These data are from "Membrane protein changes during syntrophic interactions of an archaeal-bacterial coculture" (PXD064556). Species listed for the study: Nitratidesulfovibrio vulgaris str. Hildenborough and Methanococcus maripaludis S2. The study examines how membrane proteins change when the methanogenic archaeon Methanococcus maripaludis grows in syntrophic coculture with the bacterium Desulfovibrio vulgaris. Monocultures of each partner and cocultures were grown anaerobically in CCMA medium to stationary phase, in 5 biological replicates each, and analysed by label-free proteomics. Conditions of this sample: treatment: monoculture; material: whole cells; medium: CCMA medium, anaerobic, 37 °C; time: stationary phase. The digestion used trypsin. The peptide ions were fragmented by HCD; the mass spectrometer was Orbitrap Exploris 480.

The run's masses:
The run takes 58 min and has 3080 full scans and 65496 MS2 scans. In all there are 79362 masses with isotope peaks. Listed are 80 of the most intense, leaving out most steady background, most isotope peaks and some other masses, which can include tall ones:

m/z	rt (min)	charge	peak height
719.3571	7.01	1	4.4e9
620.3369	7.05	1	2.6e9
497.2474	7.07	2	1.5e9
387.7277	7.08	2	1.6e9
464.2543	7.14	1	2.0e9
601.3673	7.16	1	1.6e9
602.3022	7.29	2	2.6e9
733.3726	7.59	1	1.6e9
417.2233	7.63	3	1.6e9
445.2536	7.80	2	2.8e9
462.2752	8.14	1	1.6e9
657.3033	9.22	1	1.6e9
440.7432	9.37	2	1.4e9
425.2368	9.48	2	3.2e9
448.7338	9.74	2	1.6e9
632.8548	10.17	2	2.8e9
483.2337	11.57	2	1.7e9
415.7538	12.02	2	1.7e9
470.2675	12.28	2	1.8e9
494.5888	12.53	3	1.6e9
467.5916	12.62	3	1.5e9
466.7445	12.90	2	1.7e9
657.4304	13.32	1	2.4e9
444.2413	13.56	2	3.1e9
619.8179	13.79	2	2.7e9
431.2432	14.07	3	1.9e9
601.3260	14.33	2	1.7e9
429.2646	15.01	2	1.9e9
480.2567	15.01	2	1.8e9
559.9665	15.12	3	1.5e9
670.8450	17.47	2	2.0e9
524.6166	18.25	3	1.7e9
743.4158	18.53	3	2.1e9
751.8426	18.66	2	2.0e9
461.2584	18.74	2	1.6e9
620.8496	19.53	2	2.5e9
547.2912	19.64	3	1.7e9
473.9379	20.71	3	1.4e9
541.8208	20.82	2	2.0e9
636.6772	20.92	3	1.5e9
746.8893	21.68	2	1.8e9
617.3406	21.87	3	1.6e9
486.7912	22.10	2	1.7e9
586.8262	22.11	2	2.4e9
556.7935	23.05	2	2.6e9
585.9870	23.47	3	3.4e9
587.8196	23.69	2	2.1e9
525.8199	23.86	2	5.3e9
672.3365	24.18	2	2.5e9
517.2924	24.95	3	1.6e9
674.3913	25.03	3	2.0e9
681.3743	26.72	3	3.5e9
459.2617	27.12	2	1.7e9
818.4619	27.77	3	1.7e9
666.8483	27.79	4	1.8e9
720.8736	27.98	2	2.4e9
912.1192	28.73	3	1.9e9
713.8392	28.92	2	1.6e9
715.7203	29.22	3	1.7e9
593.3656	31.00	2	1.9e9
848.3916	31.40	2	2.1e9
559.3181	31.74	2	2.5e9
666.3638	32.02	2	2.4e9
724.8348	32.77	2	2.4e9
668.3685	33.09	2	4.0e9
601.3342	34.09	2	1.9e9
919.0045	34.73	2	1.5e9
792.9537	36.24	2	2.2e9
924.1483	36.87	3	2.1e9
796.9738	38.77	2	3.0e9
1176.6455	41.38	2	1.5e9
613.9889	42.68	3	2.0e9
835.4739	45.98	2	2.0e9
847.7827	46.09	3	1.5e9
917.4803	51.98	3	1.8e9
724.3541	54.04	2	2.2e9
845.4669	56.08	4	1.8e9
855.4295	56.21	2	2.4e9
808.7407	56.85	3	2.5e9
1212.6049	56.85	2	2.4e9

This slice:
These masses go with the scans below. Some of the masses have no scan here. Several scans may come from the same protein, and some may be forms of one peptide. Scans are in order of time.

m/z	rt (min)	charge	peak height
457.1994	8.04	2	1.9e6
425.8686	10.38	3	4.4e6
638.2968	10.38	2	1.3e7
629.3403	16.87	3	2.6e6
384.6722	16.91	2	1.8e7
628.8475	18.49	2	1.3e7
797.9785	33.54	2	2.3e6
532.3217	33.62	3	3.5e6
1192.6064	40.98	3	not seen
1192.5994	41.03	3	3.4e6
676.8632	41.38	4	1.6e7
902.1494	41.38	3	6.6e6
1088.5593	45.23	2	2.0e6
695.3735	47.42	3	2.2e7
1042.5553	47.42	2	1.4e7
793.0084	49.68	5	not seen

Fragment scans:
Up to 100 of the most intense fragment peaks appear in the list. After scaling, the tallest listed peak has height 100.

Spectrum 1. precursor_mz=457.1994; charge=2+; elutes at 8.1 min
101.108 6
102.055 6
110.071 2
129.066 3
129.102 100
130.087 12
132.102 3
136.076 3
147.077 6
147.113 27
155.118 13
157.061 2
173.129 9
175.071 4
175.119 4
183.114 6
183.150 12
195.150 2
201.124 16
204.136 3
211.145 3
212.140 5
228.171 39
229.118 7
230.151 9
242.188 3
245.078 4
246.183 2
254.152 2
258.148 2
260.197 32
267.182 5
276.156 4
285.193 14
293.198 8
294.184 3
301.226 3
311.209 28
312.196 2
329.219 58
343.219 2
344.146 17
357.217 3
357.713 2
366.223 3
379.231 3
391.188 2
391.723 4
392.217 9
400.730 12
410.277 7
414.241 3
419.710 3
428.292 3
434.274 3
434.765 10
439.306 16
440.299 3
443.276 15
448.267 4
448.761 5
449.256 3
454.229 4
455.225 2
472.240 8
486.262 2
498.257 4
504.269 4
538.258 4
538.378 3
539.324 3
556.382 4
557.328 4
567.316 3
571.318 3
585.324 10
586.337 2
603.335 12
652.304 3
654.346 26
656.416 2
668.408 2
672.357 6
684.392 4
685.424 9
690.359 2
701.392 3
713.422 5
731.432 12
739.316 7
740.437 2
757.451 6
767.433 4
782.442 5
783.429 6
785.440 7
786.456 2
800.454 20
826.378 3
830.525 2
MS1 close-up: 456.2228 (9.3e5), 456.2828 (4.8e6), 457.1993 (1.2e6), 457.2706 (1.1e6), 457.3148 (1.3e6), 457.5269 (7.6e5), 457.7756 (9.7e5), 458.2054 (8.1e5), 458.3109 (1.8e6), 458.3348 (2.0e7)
ID: SSSNFDEK (90%)
From: ATP/GTP-binding site motif A (P-loop) (MMP0755, Q6LZ74)
Fragment ions: 101.108 (Imm-K) | 102.055 (Imm-E) | 129.102 (y1-H2O+) | 130.087 (y1-NH3+) | 147.077 (a2+) | 147.113 (y1+) | 157.061 (b2-H2O+) | 175.071 (b2+) | 258.148 (y2-H2O+) | 276.156 (y2+) | 391.188 (y3+) | 538.258 (y4+) | 652.304 (y5+) | 739.316 (y6+)

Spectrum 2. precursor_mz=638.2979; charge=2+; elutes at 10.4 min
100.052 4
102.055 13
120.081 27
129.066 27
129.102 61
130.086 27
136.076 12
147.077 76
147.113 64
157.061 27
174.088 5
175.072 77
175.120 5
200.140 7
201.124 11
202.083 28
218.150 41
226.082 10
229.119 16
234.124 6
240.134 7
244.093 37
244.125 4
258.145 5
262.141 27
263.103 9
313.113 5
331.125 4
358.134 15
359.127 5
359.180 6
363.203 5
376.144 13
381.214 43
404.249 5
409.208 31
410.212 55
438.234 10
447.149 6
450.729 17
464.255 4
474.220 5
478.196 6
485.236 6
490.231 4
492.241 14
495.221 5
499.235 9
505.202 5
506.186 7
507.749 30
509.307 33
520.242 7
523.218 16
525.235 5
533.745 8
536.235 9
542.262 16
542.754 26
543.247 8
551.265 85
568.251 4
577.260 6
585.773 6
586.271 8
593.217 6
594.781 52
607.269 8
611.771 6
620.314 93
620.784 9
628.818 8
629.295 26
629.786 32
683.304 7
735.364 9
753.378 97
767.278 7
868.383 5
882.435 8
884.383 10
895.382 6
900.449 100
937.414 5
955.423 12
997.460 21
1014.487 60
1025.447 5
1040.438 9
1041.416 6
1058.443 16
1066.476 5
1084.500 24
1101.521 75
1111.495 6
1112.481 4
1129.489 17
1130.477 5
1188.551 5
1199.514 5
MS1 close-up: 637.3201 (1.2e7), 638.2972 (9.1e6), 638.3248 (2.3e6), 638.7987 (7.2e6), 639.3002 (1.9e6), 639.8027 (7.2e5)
Relative to scan 1, the neutral mass is about 362.20 Da heavier. The peaks in common include that scan's b2+ and y1+. Moved by the same mass: that scan's y3+ to 753.378 (y6+ here), y4+ to 900.449 (y7+ here), y5+ to 1014.487 (y8+ here), y6+ to 1101.521 (y9+ here).
ID: SSSNFDEKYAK (99%)
From: ATP/GTP-binding site motif A (P-loop) (MMP0755, Q6LZ74)
Fragment ions: 102.055 (Imm-E) | 120.081 (Imm-F) | 129.102 (y1-H2O+) | 130.086 (y1-NH3+) | 136.076 (Imm-Y) | 147.077 (a2+) | 147.113 (y1+) | 157.061 (b2-H2O+) | 174.088 (internal SN-CO) | 175.072 (b2+) | 200.140 (y2-H2O+) | 201.124 (y2-NH3+) | 202.083 (internal SN) | 218.150 (y2+) | 240.134 (internal EK-H2O) | 244.093 (b3-H2O+) | 258.145 (internal EK) | 263.103 (internal FD) | 358.134 (b4-H2O+) | 363.203 (y3-H2O+) | 376.144 (b4+) | 381.214 (y3+) | 450.729 (y7++) | 495.221 (a5+) | 499.235 (y8-NH3++) | 505.202 (b5-H2O+) | 506.186 (b5-NH3+) | 507.749 (y8++) | 509.307 (y4+) | 520.242 (internal FDEK) | 523.218 (b5+) | 536.235 (internal DEKY) | 542.262 (y9-H2O++) | 542.754 (y9-NH3++) | 551.265 (y9++) | 585.773 (y10-H2O++) | 586.271 (y10-NH3++) | 594.781 (y10++) | 629.295 (precursor-H2O++) | 629.786 (precursor-NH3++) | 735.364 (y6-H2O+) | 753.378 (y6+) | 767.278 (b7+) | 882.435 (y7-H2O+) | 895.382 (b8+) | 900.449 (y7+) | 997.460 (y8-NH3+) | 1014.487 (y8+) | 1040.438 (b9-H2O+) | 1041.416 (b9-NH3+) | 1058.443 (b9+) | 1084.500 (y9-NH3+) | 1101.521 (y9+) | 1129.489 (b10+) | 1188.551 (y10+)

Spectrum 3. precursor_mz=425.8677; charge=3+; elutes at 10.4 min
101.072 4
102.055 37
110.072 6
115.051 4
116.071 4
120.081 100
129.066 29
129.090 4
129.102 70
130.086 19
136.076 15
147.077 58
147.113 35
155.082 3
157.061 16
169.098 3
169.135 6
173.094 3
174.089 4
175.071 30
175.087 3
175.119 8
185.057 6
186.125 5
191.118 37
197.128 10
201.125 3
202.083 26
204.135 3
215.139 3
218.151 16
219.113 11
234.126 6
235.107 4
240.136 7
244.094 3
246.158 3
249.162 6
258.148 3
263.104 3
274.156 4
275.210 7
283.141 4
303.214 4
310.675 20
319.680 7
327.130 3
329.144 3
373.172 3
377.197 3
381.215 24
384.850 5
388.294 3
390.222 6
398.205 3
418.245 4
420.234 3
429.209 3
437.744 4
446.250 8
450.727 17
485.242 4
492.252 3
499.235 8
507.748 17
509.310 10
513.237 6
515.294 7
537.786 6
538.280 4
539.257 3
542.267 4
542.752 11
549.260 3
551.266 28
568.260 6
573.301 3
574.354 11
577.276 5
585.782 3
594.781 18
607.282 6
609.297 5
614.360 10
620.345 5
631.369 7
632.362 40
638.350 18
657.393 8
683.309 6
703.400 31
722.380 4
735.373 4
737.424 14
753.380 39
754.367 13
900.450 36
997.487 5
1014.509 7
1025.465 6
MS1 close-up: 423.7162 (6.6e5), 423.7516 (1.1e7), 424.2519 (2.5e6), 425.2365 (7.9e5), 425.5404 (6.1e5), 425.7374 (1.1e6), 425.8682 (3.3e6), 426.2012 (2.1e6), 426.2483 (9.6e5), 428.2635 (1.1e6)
Same neutral mass as scan 2, in a different charge state and at about the same time. Recurring here: that scan's y3+, y4+, y6+, y7+, y7++, y8++, y9++ and y10++.
ID: SSSNFDEKYAK (99%)
From: ATP/GTP-binding site motif A (P-loop) (MMP0755, Q6LZ74)
Fragment ions: 102.055 (Imm-E) | 120.081 (Imm-F) | 129.102 (y1-H2O+) | 130.086 (y1-NH3+) | 136.076 (Imm-Y) | 147.077 (a2+) | 147.113 (y1+) | 157.061 (b2-H2O+) | 174.089 (internal SN-CO) | 175.071 (b2+) | 201.125 (y2-NH3+) | 202.083 (internal SN) | 218.151 (y2+) | 235.107 (internal YA) | 244.094 (b3-H2O+) | 263.104 (internal FD) | 310.675 (y5-H2O++) | 319.680 (y5++) | 373.172 (internal DEK) | 377.197 (y6++) | 381.215 (y3+) | 450.727 (y7++) | 499.235 (y8-NH3++) | 507.748 (y8++) | 509.310 (y4+) | 542.267 (y9-H2O++) | 542.752 (y9-NH3++) | 551.266 (y9++) | 585.782 (y10-H2O++) | 594.781 (y10++) | 620.345 (y5-H2O+) | 638.350 (y5+) | 735.373 (y6-H2O+) | 753.380 (y6+) | 900.450 (y7+)

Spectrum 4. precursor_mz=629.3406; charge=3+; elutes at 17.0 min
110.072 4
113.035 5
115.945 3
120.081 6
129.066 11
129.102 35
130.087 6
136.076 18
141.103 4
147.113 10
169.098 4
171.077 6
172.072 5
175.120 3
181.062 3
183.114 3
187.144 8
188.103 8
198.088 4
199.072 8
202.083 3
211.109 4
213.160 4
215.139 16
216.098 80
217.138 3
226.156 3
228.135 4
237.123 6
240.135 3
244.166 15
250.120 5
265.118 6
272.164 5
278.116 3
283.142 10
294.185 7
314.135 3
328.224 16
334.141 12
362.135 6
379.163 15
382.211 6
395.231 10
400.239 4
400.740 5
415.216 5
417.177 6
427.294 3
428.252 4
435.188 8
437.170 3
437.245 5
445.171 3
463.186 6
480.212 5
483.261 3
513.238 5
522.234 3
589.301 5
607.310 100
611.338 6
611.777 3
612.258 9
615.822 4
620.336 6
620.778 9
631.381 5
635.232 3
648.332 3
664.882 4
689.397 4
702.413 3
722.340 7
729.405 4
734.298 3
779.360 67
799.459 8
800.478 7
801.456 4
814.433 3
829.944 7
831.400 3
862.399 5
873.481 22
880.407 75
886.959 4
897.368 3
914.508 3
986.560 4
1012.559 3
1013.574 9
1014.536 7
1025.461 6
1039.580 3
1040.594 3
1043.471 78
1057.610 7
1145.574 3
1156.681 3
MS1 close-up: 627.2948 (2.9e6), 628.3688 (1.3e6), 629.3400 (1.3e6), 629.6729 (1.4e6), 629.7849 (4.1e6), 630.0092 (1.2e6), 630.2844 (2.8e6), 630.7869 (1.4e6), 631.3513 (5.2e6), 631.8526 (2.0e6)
ID: INSNETAVAIPKTEAATR (90%)
From: ATP/GTP-binding site motif A (P-loop) (MMP0755, Q6LZ74)
Fragment ions: 175.120 (y1+) | 211.109 (b2-NH3+) | 228.135 (b2+) | 437.245 (y8++) | 648.332 (y6+) | 664.882 (y13++) | 729.405 (y14++) | 829.944 (y16++) | 873.481 (y8+) | 886.959 (y17++) | 986.560 (y9+) | 1057.610 (y10+) | 1156.681 (y11+)
Apparently also in the isolation window: TNYTGDPDTFK, 2+, precursor 629.78. Ions: 147.113 (y1+) | 216.098 (b2+) | 294.185 (y2+) | 379.163 (b3+) | 395.231 (y3+) | 480.212 (b4+) | 607.310 (y5+) | 722.340 (y6+) | 779.360 (y7+) | 880.407 (y8+) | 1043.471 (y9+)

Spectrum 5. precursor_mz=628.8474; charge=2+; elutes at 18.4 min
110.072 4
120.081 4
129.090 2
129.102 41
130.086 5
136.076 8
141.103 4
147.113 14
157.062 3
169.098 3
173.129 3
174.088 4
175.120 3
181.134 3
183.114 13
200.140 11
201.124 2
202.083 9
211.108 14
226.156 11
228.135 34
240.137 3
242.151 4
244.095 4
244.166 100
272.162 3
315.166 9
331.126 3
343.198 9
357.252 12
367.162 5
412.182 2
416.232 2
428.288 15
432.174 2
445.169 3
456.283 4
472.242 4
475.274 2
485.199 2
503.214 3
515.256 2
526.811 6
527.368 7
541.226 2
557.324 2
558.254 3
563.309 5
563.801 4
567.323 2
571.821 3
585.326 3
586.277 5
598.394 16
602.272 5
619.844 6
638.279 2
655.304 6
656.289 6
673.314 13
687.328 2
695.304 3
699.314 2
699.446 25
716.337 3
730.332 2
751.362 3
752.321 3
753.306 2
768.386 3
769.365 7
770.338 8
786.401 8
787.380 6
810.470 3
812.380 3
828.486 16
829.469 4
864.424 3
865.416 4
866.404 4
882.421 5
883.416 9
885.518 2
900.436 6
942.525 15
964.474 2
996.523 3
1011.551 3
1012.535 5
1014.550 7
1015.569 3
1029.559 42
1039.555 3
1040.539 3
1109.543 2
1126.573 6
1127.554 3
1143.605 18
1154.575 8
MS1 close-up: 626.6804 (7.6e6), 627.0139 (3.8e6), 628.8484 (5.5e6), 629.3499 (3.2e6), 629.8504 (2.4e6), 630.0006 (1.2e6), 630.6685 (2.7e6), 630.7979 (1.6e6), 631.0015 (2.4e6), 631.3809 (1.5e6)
Against scan 4, this peptide measures about 629.32 Da lighter. The peaks in common include that scan's b2+. Shifted by that mass: that scan's y8+ to 244.166 (y2+ here), y10+ to 428.288 (y4+ here).
ID: INSNETAVAIPK (99%)
From: ATP/GTP-binding site motif A (P-loop) (MMP0755, Q6LZ74)
Fragment ions: 129.102 (y1-H2O+) | 130.086 (y1-NH3+) | 147.113 (y1+) | 174.088 (internal NS-CO) | 200.140 (a2+) | 202.083 (internal NS) | 211.108 (b2-NH3+) | 226.156 (y2-H2O+) | 228.135 (b2+) | 242.151 (internal AVA) | 244.095 (internal NE) | 244.166 (y2+) | 272.162 (internal TAV) | 315.166 (b3+) | 331.126 (internal SNE) | 343.198 (internal TAVA) | 357.252 (y3+) | 412.182 (b4-NH3+) | 428.288 (y4+) | 432.174 (internal SNET) | 445.169 (internal NSNE) | 541.226 (b5-NH3+) | 558.254 (b5+) | 598.394 (y6+) | 619.844 (precursor-H2O++) | 699.446 (y7+) | 730.332 (b7+) | 810.470 (y8-H2O+) | 812.380 (b8-NH3+) | 828.486 (y8+) | 883.416 (b9-NH3+) | 900.436 (b9+) | 942.525 (y9+) | 1011.551 (y10-H2O+) | 1012.535 (y10-NH3+) | 1029.559 (y10+) | 1126.573 (y11-NH3+) | 1143.605 (y11+)

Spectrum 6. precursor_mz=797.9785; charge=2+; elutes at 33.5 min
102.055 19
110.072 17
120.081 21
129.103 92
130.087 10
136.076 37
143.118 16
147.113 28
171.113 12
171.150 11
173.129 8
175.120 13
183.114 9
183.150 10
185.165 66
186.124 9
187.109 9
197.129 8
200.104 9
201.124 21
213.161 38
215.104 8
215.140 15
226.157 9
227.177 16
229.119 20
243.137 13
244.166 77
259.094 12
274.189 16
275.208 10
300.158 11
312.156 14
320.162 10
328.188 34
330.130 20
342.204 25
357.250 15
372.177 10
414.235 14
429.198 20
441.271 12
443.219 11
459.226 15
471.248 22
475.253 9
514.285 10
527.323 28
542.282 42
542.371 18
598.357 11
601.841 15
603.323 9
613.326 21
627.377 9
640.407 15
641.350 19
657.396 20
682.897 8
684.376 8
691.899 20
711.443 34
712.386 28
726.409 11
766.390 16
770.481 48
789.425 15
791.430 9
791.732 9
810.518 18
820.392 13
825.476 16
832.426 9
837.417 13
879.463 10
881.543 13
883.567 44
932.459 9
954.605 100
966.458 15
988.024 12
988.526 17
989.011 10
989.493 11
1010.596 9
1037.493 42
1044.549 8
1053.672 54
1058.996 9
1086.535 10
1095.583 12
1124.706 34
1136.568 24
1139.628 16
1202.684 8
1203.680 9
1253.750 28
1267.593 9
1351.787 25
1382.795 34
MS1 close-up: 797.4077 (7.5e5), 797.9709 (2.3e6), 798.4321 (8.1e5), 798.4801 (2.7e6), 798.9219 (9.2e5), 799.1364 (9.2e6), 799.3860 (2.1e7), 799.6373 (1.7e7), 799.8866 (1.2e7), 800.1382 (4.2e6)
ID: VIEEAVAIIDGKIPK (99%)
From: ATP/GTP-binding site motif A (P-loop) (MMP0755, Q6LZ74)
Fragment ions: 102.055 (Imm-E) | 129.103 (y1-H2O+) | 130.087 (y1-NH3+) | 143.118 (internal AV-CO) | 147.113 (y1+) | 171.113 (internal AV) | 185.165 (a2+) | 186.124 (internal GK) | 201.124 (internal ID-CO) | 213.161 (b2+) | 215.140 (internal IE-CO) | 226.157 (y2-H2O+) | 227.177 (internal II) | 229.119 (internal ID) | 243.137 (internal IE) | 244.166 (y2+) | 259.094 (internal EE) | 300.158 (internal EAV) | 330.130 (internal EEA) | 342.204 (b3+) | 357.250 (y3+) | 372.177 (internal IEE) | 414.235 (internal IDGK) | 429.198 (internal EEAV) | 471.248 (b4+) | 542.282 (b5+) | 542.371 (y5+) | 627.377 (y12++) | 641.350 (b6+) | 657.396 (y6+) | 682.897 (y13-H2O++) | 691.899 (y13++) | 712.386 (b7+) | 770.481 (y7+) | 825.476 (b8+) | 883.567 (y8+) | 954.605 (y9+) | 1053.672 (y10+) | 1124.706 (y11+) | 1253.750 (y12+) | 1351.787 (b13+) | 1382.795 (y13+)

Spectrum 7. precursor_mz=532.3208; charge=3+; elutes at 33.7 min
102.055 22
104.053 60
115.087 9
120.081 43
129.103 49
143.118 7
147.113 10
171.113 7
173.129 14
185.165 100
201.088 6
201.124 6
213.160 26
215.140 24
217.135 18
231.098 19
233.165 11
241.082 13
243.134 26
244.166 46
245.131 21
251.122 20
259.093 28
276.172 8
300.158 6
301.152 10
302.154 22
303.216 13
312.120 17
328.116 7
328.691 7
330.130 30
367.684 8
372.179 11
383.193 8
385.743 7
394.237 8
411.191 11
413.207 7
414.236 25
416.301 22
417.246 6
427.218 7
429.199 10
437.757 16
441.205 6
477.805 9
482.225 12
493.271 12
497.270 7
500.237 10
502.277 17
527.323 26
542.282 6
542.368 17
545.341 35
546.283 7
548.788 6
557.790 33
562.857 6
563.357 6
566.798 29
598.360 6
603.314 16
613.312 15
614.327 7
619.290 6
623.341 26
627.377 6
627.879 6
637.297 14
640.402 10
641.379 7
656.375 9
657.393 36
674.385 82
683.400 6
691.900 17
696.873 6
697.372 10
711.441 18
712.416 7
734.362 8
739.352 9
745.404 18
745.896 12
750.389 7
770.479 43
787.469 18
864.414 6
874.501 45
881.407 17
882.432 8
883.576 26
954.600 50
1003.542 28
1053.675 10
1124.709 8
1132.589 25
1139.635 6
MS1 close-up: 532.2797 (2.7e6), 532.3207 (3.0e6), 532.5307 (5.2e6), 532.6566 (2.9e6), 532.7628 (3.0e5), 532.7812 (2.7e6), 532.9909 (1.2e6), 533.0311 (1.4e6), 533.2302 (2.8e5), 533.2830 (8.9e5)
The same neutral mass as scan 6, at another charge and at about the same time. The peaks in common include that scan's y5+, y6+, y7+, y9+, y10+, y11+, y12++ and y13++.
ID: VIEEAVAIIDGKIPK (99%)
From: ATP/GTP-binding site motif A (P-loop) (MMP0755, Q6LZ74)
Fragment ions: 102.055 (Imm-E) | 129.103 (y1-H2O+) | 147.113 (y1+) | 185.165 (a2+) | 213.160 (b2+) | 244.166 (y2+) | 300.158 (internal EAV) | 301.152 (internal DGK) | 312.120 (internal EEA-H2O) | 330.130 (internal EEA) | 372.179 (internal IEE) | 385.743 (y7++) | 414.236 (internal IDGK) | 429.199 (internal EEAV) | 477.805 (y9++) | 542.282 (b5+) | 542.368 (y5+) | 562.857 (y11++) | 563.357 (y11++ isotope) | 623.341 (b6-H2O+) | 627.377 (y12++) | 627.879 (y12++ isotope) | 657.393 (y6+) | 691.900 (y13++) | 770.479 (y7+) | 954.600 (y9+) | 1053.675 (y10+) | 1124.709 (y11+)
Apparently also in the isolation window: MFKTEPFIEESIEEIRK, 4+, precursor 532.28. Ions: 303.216 (y2+) | 416.301 (y3+) | 545.341 (y4+) | 674.385 (y5+) | 787.469 (y6+) | 874.501 (y7+) | 1003.542 (y8+) | 1132.589 (y9+)

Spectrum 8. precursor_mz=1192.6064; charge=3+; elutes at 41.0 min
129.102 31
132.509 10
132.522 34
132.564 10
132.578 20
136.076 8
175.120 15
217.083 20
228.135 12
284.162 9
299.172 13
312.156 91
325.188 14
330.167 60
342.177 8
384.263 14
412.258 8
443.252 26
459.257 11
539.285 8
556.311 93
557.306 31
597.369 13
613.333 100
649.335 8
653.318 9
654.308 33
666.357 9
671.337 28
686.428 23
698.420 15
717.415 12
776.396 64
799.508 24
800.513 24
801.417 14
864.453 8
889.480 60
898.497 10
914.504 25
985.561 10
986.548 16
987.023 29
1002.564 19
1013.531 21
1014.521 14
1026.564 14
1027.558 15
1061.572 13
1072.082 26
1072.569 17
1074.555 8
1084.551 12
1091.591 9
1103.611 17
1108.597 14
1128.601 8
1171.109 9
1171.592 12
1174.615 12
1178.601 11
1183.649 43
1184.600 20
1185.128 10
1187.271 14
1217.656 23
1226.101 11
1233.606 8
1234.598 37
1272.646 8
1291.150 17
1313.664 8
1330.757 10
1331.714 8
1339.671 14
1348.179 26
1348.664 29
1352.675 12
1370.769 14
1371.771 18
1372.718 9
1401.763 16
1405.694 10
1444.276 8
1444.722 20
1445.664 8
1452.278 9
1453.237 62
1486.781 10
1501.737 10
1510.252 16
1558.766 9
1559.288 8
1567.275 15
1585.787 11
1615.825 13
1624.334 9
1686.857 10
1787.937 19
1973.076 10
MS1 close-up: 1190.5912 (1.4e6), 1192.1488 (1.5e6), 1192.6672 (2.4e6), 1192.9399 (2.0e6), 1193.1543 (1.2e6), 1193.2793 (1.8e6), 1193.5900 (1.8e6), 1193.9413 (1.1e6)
ID: DTIINNPINIGEDETDKEYALNTILYGPPGTGK (99%)
From: ATP/GTP-binding site motif A (P-loop) (MMP0755, Q6LZ74)
Fragment ions: 129.102 (y1-H2O+) | 136.076 (Imm-Y) | 217.083 (b2+) | 228.135 (internal IN) | 299.172 (internal ALN) | 312.156 (b3-H2O+) | 325.188 (internal NPI) | 330.167 (b3+) | 342.177 (internal INN) | 443.252 (b4+) | 459.257 (y5+) | 539.285 (b5-H2O+) | 556.311 (y6+) | 613.333 (y7+) | 654.308 (b6-NH3+) | 671.337 (b6+) | 776.396 (y8+) | 864.453 (b8-NH3+) | 889.480 (y9+) | 1002.564 (y10+) | 1103.611 (y11+) | 1108.597 (b10+) | 1217.656 (y12+) | 1234.598 (y23++) | 1291.150 (y24++) | 1444.722 (y27-NH3++) | 1453.237 (y27++) | 1501.737 (b27-H2O++) | 1510.252 (y28++) | 1558.766 (y29-NH3++) | 1567.275 (y29++)

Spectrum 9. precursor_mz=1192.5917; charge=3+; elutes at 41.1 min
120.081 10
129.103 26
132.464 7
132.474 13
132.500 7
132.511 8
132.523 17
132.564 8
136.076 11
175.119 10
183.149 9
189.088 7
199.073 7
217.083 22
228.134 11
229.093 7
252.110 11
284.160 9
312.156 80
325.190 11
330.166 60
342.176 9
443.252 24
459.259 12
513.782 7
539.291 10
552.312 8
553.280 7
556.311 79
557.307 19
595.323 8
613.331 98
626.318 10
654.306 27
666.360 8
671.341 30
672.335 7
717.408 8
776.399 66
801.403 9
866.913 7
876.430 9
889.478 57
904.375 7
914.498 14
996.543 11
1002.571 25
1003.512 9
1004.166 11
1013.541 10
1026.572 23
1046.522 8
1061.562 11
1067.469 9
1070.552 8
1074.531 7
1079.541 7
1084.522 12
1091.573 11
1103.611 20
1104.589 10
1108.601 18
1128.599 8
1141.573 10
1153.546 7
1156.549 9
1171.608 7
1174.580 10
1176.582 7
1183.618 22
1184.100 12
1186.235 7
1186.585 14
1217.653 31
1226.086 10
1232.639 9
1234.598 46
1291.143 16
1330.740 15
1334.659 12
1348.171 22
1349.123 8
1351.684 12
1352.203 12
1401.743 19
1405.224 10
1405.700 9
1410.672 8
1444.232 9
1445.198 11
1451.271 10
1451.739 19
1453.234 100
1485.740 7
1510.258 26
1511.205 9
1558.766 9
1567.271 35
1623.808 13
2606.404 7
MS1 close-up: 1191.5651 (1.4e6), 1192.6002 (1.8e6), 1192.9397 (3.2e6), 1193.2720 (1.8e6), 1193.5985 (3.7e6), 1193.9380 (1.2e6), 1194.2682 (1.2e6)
The same precursor as scan 8 and at about the same time. Shared peaks include that scan's y10+, y11+, y12+, y23++, y24++, y27++, y28++ and y29++.
ID: DTIINNPINIGEDETDKEYALNTILYGPPGTGK (90%)
From: ATP/GTP-binding site motif A (P-loop) (MMP0755, Q6LZ74)
Fragment ions: 129.103 (y1-H2O+) | 136.076 (Imm-Y) | 189.088 (a2+) | 199.073 (b2-H2O+) | 217.083 (b2+) | 228.134 (internal IN) | 229.093 (internal NN) | 312.156 (b3-H2O+) | 325.190 (internal NPI) | 330.166 (b3+) | 342.176 (internal INN) | 443.252 (b4+) | 459.259 (y5+) | 539.291 (b5-H2O+) | 552.312 (y11++) | 556.311 (y6+) | 595.323 (y7-H2O+) | 613.331 (y7+) | 654.306 (b6-NH3+) | 671.341 (b6+) | 776.399 (y8+) | 889.478 (y9+) | 1002.571 (y10+) | 1091.573 (b10-NH3+) | 1103.611 (y11+) | 1108.601 (b10+) | 1141.573 (y21++) | 1186.585 (precursor-H2O+++) | 1217.653 (y12+) | 1226.086 (y23-NH3++) | 1234.598 (y23++) | 1291.143 (y24++) | 1330.740 (y13+) | 1348.171 (y25++) | 1444.232 (y27-H2O++) | 1453.234 (y27++) | 1510.258 (y28++) | 1558.766 (y29-NH3++) | 1567.271 (y29++) | 1623.808 (y30++)

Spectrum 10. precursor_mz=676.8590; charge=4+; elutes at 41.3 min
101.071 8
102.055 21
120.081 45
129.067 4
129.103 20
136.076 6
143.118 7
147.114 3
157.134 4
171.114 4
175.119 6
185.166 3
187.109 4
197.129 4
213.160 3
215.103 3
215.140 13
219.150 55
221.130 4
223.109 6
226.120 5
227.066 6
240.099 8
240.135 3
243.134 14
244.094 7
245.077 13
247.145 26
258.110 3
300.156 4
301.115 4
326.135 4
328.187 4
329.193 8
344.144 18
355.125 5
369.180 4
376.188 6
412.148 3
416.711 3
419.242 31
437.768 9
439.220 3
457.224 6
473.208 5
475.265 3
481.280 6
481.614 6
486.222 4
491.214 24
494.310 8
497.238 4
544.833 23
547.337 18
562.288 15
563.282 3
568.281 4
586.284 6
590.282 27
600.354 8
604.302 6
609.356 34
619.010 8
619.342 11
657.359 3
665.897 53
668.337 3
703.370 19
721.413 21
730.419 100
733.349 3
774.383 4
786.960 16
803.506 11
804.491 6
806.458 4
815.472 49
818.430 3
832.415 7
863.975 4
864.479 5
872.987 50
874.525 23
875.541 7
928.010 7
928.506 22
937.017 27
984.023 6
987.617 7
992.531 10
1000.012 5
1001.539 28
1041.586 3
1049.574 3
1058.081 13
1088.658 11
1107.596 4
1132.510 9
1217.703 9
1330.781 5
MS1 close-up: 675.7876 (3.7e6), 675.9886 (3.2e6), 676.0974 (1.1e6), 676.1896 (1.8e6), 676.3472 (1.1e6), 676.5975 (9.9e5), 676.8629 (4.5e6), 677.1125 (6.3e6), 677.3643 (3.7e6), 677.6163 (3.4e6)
ID: FVEDVLEQDGIELETLAQKKPFR (90%)
From: ATP/GTP-binding site motif A (P-loop) (MMP0755, Q6LZ74)
Fragment ions: 101.071 (Imm-Q) | 102.055 (Imm-E) | 120.081 (Imm-F) | 143.118 (internal GI-CO) | 171.114 (internal GI) | 175.119 (y1+) | 185.166 (internal VL-CO) | 187.109 (internal DV-CO) | 197.129 (internal TL-H2O) | 213.160 (internal VL) | 215.103 (internal DV) | 215.140 (internal TL) | 219.150 (a2+) | 227.066 (internal ED-H2O) | 240.099 (internal EQ-H2O) | 243.134 (internal LE) | 244.094 (internal QD) | 245.077 (internal ED) | 247.145 (b2+) | 258.110 (internal EQ) | 300.156 (internal GIE) | 301.115 (internal QDG) | 326.135 (internal VED-H2O) | 328.187 (internal DVL) | 344.144 (internal VED) | 376.188 (b3+) | 419.242 (y3+) | 437.768 (y7++) | 473.208 (b4-H2O+) | 486.222 (internal LEQD) | 491.214 (b4+) | 494.310 (y8++) | 544.833 (y9++) | 547.337 (y4+) | 562.288 (a5+) | 590.282 (b5+) | 600.354 (y10-H2O++) | 609.356 (y10++) | 665.897 (y11++) | 703.370 (b6+) | 721.413 (y12-H2O++) | 730.419 (y12++) | 786.960 (y13++) | 806.458 (y14-H2O++) | 815.472 (y14++) | 832.415 (b7+) | 863.975 (y15-H2O++) | 864.479 (y15-NH3++) | 872.987 (y15++) | 874.525 (y7+) | 928.010 (y16-H2O++) | 928.506 (y16-NH3++) | 937.017 (y16++) | 987.617 (y8+) | 992.531 (y17-H2O++) | 1001.539 (y17++) | 1049.574 (y18-NH3++) | 1058.081 (y18++) | 1088.658 (y9+) | 1132.510 (b10+) | 1217.703 (y10+) | 1330.781 (y11+)

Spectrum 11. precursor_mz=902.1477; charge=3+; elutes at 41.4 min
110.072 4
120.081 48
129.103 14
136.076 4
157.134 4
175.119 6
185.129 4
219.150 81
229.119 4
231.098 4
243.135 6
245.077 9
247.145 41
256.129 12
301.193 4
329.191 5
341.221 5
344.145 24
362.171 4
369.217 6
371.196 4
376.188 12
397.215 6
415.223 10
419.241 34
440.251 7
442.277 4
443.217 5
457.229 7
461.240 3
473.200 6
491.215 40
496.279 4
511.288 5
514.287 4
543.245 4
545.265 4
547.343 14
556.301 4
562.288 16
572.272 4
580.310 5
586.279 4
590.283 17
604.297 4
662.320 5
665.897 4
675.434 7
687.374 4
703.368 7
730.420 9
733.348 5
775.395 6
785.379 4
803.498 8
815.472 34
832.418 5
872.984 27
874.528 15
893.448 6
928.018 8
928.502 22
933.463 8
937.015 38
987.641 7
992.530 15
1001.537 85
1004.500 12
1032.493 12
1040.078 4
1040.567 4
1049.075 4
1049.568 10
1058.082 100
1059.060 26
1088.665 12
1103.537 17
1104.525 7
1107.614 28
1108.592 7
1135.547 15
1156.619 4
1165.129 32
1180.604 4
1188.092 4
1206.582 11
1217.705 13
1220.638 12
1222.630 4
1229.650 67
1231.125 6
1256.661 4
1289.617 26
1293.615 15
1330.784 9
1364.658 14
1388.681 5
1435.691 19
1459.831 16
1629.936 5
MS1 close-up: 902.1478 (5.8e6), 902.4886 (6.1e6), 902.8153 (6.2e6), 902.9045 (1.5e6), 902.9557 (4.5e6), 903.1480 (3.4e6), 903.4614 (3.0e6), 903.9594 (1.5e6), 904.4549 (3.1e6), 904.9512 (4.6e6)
Same neutral mass as scan 10, at another charge and at about the same time. Shared peaks include that scan's y11+, y11++, y12++, y14++, y15++, y16++, y17++ and y18++.
ID: FVEDVLEQDGIELETLAQKKPFR (99%)
From: ATP/GTP-binding site motif A (P-loop) (MMP0755, Q6LZ74)
Fragment ions: 120.081 (Imm-F) | 157.134 (internal LA-CO) | 175.119 (y1+) | 185.129 (internal LA) | 219.150 (a2+) | 229.119 (internal VE) | 231.098 (internal ET) | 243.135 (internal LE) | 245.077 (internal ED) | 247.145 (b2+) | 344.145 (internal VED) | 371.196 (internal LEQ) | 376.188 (b3+) | 415.223 (internal ETLA) | 419.241 (y3+) | 443.217 (internal VEDV) | 457.229 (internal EDVL) | 473.200 (b4-H2O+) | 491.215 (b4+) | 562.288 (a5+) | 572.272 (b5-H2O+) | 590.283 (b5+) | 665.897 (y11++) | 675.434 (y5+) | 703.368 (b6+) | 730.420 (y12++) | 803.498 (y6+) | 815.472 (y14++) | 832.418 (b7+) | 872.984 (y15++) | 874.528 (y7+) | 928.018 (y16-H2O++) | 928.502 (y16-NH3++) | 937.015 (y16++) | 992.530 (y17-H2O++) | 1001.537 (y17++) | 1049.075 (y18-H2O++) | 1049.568 (y18-NH3++) | 1058.082 (y18++) | 1088.665 (y9+) | 1107.614 (y19++) | 1156.619 (y20-NH3++) | 1165.129 (y20++) | 1217.705 (y10+) | 1220.638 (y21-H2O++) | 1229.650 (y21++) | 1256.661 (b22-H2O++) | 1330.784 (y11+) | 1459.831 (y12+) | 1629.936 (y14+)
Apparently also in the isolation window: SPAIAASAMATVDELSGGR, 2+, precursor 902.45. Ions: 256.129 (b3+) | 369.217 (b4+) | 440.251 (b5+) | 511.288 (b6+) | 733.348 (y7+) | 933.463 (y9+) | 1004.500 (y10+) | 1135.547 (y11+) | 1206.582 (y12+) | 1293.615 (y13+) | 1364.658 (y14+) | 1435.691 (y15+)

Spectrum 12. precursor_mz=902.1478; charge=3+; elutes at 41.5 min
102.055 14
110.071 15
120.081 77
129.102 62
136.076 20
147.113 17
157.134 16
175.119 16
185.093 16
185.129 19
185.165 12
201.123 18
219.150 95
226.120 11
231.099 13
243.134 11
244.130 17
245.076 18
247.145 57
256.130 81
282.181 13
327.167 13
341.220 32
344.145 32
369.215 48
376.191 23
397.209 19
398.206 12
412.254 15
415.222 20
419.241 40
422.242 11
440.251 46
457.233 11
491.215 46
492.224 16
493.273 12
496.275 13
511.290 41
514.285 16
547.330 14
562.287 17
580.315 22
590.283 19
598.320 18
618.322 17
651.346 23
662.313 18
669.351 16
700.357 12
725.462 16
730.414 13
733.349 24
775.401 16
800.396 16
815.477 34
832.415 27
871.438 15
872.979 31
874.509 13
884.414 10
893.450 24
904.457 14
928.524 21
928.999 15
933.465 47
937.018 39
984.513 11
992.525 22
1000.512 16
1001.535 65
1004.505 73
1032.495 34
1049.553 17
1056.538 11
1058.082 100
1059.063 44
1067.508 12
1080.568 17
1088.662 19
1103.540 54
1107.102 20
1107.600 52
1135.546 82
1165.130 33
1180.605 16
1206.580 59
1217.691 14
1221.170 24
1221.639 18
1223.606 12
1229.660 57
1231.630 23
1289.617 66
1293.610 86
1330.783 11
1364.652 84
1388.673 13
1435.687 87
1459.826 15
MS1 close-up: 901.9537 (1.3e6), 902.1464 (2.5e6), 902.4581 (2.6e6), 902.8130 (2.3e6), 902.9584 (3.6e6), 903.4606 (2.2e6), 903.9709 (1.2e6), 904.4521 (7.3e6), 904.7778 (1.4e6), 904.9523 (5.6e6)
The same precursor as scan 11 and at about the same time. The peaks in common include that scan's y14++, y15++, y16++, y17++, y18++, y19++, y20++ and y21++.
ID: FVEDVLEQDGIELETLAQKKPFR (99%)
From: ATP/GTP-binding site motif A (P-loop) (MMP0755, Q6LZ74)
Fragment ions: 102.055 (Imm-E) | 120.081 (Imm-F) | 175.119 (y1+) | 219.150 (a2+) | 247.145 (b2+) | 344.145 (internal VED) | 376.191 (b3+) | 415.222 (internal ETLA) | 419.241 (y3+) | 457.233 (internal EDVL) | 491.215 (b4+) | 547.330 (y4+) | 562.287 (a5+) | 590.283 (b5+) | 730.414 (y12++) | 815.477 (y14++) | 832.415 (b7+) | 872.979 (y15++) | 874.509 (y7+) | 937.018 (y16++) | 992.525 (y17-H2O++) | 1001.535 (y17++) | 1049.553 (y18-NH3++) | 1058.082 (y18++) | 1088.662 (y9+) | 1107.600 (y19++) | 1165.130 (y20++) | 1217.691 (y10+) | 1229.660 (y21++) | 1330.783 (y11+) | 1459.826 (y12+)
Apparently also in the isolation window: SPAIAASAMATVDELSGGR, 2+, precursor 902.45. Ions: 185.093 (b2+) | 256.130 (b3+) | 369.215 (b4+) | 440.251 (b5+) | 511.290 (b6+) | 598.320 (b7+) | 618.322 (y6+) | 733.349 (y7+) | 800.396 (b9+) | 871.438 (b10+) | 933.465 (y9+) | 1004.505 (y10+) | 1135.546 (y11+) | 1206.580 (y12+) | 1293.610 (y13+) | 1364.652 (y14+) | 1435.687 (y15+)

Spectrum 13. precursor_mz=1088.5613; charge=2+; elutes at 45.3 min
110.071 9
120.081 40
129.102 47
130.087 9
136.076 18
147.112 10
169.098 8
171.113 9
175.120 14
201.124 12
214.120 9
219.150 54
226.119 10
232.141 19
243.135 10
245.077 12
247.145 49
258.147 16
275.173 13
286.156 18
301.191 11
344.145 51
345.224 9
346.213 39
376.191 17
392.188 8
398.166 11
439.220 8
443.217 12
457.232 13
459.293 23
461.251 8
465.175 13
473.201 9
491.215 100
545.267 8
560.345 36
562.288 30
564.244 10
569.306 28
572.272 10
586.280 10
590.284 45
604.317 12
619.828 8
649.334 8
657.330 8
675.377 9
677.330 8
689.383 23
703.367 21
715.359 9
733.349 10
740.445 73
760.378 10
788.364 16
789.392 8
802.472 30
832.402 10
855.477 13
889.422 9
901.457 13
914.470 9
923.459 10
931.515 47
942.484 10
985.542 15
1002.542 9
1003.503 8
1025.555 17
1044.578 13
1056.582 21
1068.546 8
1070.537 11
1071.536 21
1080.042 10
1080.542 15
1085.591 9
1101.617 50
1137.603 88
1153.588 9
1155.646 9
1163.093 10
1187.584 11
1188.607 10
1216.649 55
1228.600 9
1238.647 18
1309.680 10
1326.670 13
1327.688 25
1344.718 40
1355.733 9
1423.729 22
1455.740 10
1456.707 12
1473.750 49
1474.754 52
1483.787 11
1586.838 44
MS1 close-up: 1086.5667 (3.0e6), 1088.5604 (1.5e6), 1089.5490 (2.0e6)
Relative to scan 10, this peptide measures about 528.30 Da lighter. The peaks in common include scan 10's b2+, b3+, b4+, b5+, b6+ and b7+. Moved by the same mass: that scan's y11+ to 802.472 (y7+ here).
ID: FVEDVLEQDGIELETLAQK (99%)
From: ATP/GTP-binding site motif A (P-loop) (MMP0755, Q6LZ74)
Fragment ions: 120.081 (Imm-F) | 129.102 (y1-H2O+) | 130.087 (y1-NH3+) | 147.112 (y1+) | 171.113 (internal GI) | 219.150 (a2+) | 243.135 (internal LE) | 245.077 (internal ED) | 247.145 (b2+) | 258.147 (y2-NH3+) | 275.173 (y2+) | 344.145 (internal VED) | 346.213 (y3+) | 376.191 (b3+) | 443.217 (internal VEDV) | 457.232 (internal EDVL) | 459.293 (y4+) | 473.201 (b4-H2O+) | 491.215 (b4+) | 560.345 (y5+) | 562.288 (a5+) | 572.272 (b5-H2O+) | 590.284 (b5+) | 675.377 (a6+) | 689.383 (y6+) | 703.367 (b6+) | 802.472 (y7+) | 832.402 (b7+) | 914.470 (y8-NH3+) | 931.515 (y8+) | 1080.042 (precursor-NH3++) | 1080.542 (precursor-NH3++ isotope) | 1101.617 (y10+) | 1216.649 (y11+) | 1327.688 (y12-NH3+) | 1344.718 (y12+) | 1455.740 (y13-H2O+) | 1456.707 (y13-NH3+) | 1473.750 (y13+) | 1474.754 (y13+ isotope) | 1586.838 (y14+)
Apparently also in the isolation window: VWYDIYTPQSFGGDVIGQTPANDPANLIGR, 3+, precursor 1088.88. Ions: 175.120 (y1+) | 232.141 (y2+) | 286.156 (b2+) | 345.224 (y3+) | 564.244 (b4+) | 677.330 (b5+) | 740.445 (y7+) | 855.477 (y8+) | 1137.603 (y11+) | 1238.647 (y12+) | 1423.729 (y14+)

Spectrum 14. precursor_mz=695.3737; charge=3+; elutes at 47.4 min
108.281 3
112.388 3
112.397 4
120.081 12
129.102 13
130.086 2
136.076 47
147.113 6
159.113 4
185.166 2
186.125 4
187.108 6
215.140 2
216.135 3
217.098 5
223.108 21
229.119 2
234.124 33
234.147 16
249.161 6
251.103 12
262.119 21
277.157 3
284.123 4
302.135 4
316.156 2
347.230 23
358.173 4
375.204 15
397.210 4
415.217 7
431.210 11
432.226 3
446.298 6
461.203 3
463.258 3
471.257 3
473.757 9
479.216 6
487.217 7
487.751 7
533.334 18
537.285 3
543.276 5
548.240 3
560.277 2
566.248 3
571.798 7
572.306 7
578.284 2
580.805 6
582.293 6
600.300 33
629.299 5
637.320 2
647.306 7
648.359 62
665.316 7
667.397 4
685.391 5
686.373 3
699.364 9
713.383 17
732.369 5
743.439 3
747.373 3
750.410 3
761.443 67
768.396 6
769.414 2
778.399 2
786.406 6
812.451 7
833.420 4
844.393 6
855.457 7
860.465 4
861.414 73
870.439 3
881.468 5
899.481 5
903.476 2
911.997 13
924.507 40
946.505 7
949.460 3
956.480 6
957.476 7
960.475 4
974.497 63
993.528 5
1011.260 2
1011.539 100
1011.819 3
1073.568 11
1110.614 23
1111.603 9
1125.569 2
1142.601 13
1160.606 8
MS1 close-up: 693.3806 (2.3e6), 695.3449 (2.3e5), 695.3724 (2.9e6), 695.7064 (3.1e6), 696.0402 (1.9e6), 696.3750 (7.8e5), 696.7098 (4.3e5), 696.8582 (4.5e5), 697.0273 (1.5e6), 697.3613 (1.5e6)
ID: NFLGKGDEIVSYLDSVISK (99%)
From: ATP/GTP-binding site motif A (P-loop) (MMP0755, Q6LZ74)
Fragment ions: 120.081 (Imm-F) | 129.102 (y1-H2O+) | 130.086 (y1-NH3+) | 136.076 (Imm-Y) | 147.113 (y1+) | 159.113 (internal VS-CO) | 186.125 (internal GK) | 187.108 (internal VS) | 215.140 (y4-NH3++) | 216.135 (y2-H2O+) | 223.108 (internal SY-CO) | 229.119 (internal LD) | 234.124 (a2+) | 234.147 (y2+) | 249.161 (internal YL-CO) | 251.103 (internal SY) | 262.119 (b2+) | 277.157 (internal YL) | 284.123 (internal DSV-H2O) | 302.135 (internal DSV) | 347.230 (y3+) | 358.173 (internal GKGD) | 375.204 (b3+) | 431.210 (b8++) | 432.226 (b4+) | 446.298 (y4+) | 463.258 (internal IVSY) | 479.216 (internal SYLD) | 487.751 (b9++) | 533.334 (y5+) | 537.285 (b10++) | 571.798 (b11-H2O++) | 580.805 (b11++) | 648.359 (y6+) | 732.369 (b7+) | 743.439 (y7-H2O+) | 761.443 (y7+) | 833.420 (a8+) | 844.393 (b8-NH3+) | 855.457 (y16++) | 861.414 (b8+) | 903.476 (y17-NH3++) | 911.997 (y17++) | 924.507 (y8+) | 946.505 (a9+) | 956.480 (b9-H2O+) | 957.476 (b9-NH3+) | 974.497 (b9+) | 993.528 (y9-H2O+) | 1011.539 (y9+) | 1073.568 (b10+) | 1110.614 (y10+) | 1160.606 (b11+)

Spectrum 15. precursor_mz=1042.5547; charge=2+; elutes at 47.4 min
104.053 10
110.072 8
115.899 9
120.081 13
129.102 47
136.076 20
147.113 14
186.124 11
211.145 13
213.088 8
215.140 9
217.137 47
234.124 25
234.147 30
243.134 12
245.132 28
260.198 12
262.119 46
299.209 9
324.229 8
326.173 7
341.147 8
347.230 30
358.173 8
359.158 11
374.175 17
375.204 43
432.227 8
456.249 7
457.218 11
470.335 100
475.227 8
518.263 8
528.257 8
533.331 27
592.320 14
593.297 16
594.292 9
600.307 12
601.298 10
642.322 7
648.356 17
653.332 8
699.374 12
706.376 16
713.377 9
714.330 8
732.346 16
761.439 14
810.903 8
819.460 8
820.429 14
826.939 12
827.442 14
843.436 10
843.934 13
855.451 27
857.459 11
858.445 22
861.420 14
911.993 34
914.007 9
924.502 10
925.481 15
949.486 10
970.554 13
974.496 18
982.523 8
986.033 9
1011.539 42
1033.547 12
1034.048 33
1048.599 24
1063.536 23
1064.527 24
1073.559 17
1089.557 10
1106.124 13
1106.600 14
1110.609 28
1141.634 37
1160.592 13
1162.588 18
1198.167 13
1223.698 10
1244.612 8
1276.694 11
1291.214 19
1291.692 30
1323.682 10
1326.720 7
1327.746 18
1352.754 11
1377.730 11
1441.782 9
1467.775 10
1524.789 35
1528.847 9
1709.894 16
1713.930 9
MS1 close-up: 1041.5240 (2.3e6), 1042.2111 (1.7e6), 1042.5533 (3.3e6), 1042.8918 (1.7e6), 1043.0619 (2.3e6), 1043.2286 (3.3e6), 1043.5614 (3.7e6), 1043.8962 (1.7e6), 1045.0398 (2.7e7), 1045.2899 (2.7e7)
Same neutral mass as scan 14, at another charge and at about the same time. Recurring here: scan 14's y5+, y6+, y7+, y8+, y9+, y10+, y16++ and y17++.
ID: NFLGKGDEIVSYLDSVISK (99%)
From: ATP/GTP-binding site motif A (P-loop) (MMP0755, Q6LZ74)
Fragment ions: 120.081 (Imm-F) | 129.102 (y1-H2O+) | 136.076 (Imm-Y) | 147.113 (y1+) | 186.124 (internal GK) | 215.140 (internal EI-CO) | 234.124 (a2+) | 234.147 (y2+) | 243.134 (internal EI) | 262.119 (b2+) | 299.209 (internal LGK) | 347.230 (y3+) | 358.173 (b3-NH3+) | 375.204 (b3+) | 432.227 (b4+) | 533.331 (y5+) | 600.307 (b6-NH3+) | 648.356 (y6+) | 653.332 (b12-H2O++) | 761.439 (y7+) | 810.903 (b15-H2O++) | 826.939 (y15++) | 827.442 (y15++ isotope) | 855.451 (y16++) | 861.420 (b8+) | 911.993 (y17++) | 924.502 (y8+) | 974.496 (b9+) | 1011.539 (y9+) | 1033.547 (precursor-H2O++) | 1034.048 (precursor-NH3++) | 1073.559 (b10+) | 1110.609 (y10+) | 1160.592 (b11+) | 1223.698 (y11+) | 1323.682 (b12+) | 1352.754 (y12+) | 1467.775 (y13+) | 1524.789 (y14+) | 1709.894 (y16+)
Apparently also in the isolation window: MLETAGEIADGVLINASNPKDFEAAVPLIK, 3+, precursor 1042.89. Ions: 245.132 (b2+) | 260.198 (y2+) | 374.175 (b3+) | 470.335 (y4+) | 475.227 (b4+) | 1528.847 (y14+) | 1713.930 (y16+)

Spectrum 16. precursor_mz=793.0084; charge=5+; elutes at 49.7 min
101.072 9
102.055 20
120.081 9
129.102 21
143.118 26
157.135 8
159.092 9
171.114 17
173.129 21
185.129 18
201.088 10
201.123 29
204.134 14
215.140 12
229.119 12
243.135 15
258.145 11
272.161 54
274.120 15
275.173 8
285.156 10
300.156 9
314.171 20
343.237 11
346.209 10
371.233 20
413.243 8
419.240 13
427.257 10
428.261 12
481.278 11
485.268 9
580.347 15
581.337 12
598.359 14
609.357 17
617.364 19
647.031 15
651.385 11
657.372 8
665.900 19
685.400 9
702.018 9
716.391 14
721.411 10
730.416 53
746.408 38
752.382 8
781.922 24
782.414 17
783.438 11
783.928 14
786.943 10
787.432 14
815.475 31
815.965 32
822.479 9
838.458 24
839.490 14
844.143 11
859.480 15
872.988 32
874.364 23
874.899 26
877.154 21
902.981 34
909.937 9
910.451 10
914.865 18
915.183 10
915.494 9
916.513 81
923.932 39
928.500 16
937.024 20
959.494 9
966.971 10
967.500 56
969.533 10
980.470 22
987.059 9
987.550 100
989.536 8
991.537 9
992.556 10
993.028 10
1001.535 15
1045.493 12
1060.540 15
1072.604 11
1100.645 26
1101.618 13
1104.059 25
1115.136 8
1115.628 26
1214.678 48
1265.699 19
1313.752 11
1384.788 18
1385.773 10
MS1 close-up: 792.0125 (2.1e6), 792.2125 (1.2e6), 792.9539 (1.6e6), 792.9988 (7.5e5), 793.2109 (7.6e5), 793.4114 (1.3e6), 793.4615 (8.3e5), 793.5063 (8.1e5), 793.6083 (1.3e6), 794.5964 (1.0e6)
Relative to scan 12, this peptide measures about 1256.58 Da heavier. Shared peaks include that scan's y3+, y12++, y14++, y15++, y16++ and y17++.
ID: SSSNFDEKYAKFVEDVLEQDGIELETLAQKKPFR (90%)
From: ATP/GTP-binding site motif A (P-loop) (MMP0755, Q6LZ74)
Fragment ions: 101.072 (Imm-Q) | 102.055 (Imm-E) | 120.081 (Imm-F) | 419.240 (y3+) | 609.357 (y10++) | 665.900 (y11++) | 721.411 (y12-H2O++) | 730.416 (y12++) | 815.475 (y14++) | 872.988 (y15++) | 923.932 (b16++) | 928.500 (y16-NH3++) | 937.024 (y16++) | 980.470 (b17++) | 993.028 (y17-NH3++) | 1001.535 (y17++) | 1313.752 (y11-NH3+)
Apparently also in the isolation window: TVAVNLAGIEGTLAAGK, 2+, precursor 792.95. Ions: 201.123 (b2+) | 204.134 (y2+) | 272.161 (b3+) | 275.173 (y3+) | 346.209 (y4+) | 371.233 (b4+) | 598.359 (b6+) | 617.364 (y7+) | 746.408 (y8+) | 916.513 (y10+) | 987.550 (y11+) | 1214.678 (y13+) | 1384.788 (y15+)

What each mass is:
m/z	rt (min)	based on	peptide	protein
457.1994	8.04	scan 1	SSSNFDEK	ATP/GTP-binding site motif A (P-loop) (Q6LZ74)
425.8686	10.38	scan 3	SSSNFDEKYAK	ATP/GTP-binding site motif A (P-loop) (Q6LZ74)
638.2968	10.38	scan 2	SSSNFDEKYAK	ATP/GTP-binding site motif A (P-loop) (Q6LZ74)
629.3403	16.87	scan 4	INSNETAVAIPKTEAATR	ATP/GTP-binding site motif A (P-loop) (Q6LZ74)
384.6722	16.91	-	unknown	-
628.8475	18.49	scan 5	INSNETAVAIPK	ATP/GTP-binding site motif A (P-loop) (Q6LZ74)
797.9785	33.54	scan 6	VIEEAVAIIDGKIPK	ATP/GTP-binding site motif A (P-loop) (Q6LZ74)
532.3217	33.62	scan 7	VIEEAVAIIDGKIPK	ATP/GTP-binding site motif A (P-loop) (Q6LZ74)
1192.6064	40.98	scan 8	DTIINNPINIGEDETDKEYALNTILYGPPGTGK	ATP/GTP-binding site motif A (P-loop) (Q6LZ74)
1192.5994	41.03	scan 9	DTIINNPINIGEDETDKEYALNTILYGPPGTGK	ATP/GTP-binding site motif A (P-loop) (Q6LZ74)
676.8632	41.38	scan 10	FVEDVLEQDGIELETLAQKKPFR	ATP/GTP-binding site motif A (P-loop) (Q6LZ74)
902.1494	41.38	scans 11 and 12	FVEDVLEQDGIELETLAQKKPFR	ATP/GTP-binding site motif A (P-loop) (Q6LZ74)
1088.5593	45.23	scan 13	FVEDVLEQDGIELETLAQK	ATP/GTP-binding site motif A (P-loop) (Q6LZ74)
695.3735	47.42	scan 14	NFLGKGDEIVSYLDSVISK	ATP/GTP-binding site motif A (P-loop) (Q6LZ74)
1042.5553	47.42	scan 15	NFLGKGDEIVSYLDSVISK	ATP/GTP-binding site motif A (P-loop) (Q6LZ74)
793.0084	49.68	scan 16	SSSNFDEKYAKFVEDVLEQDGIELETLAQKKPFR	ATP/GTP-binding site motif A (P-loop) (Q6LZ74)

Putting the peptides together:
- Scans 1, 2, 3, 4, 5, 6, 7, 8, 9, 10, 11, 12, 13, 14, 15 and 16: 10 peptides of ATP/GTP-binding site motif A (P-loop) (MMP0755, Q6LZ74). These scans cover residues 114-132, 144-176, 180-194, 263-296 and 299-316 of its 604 residues.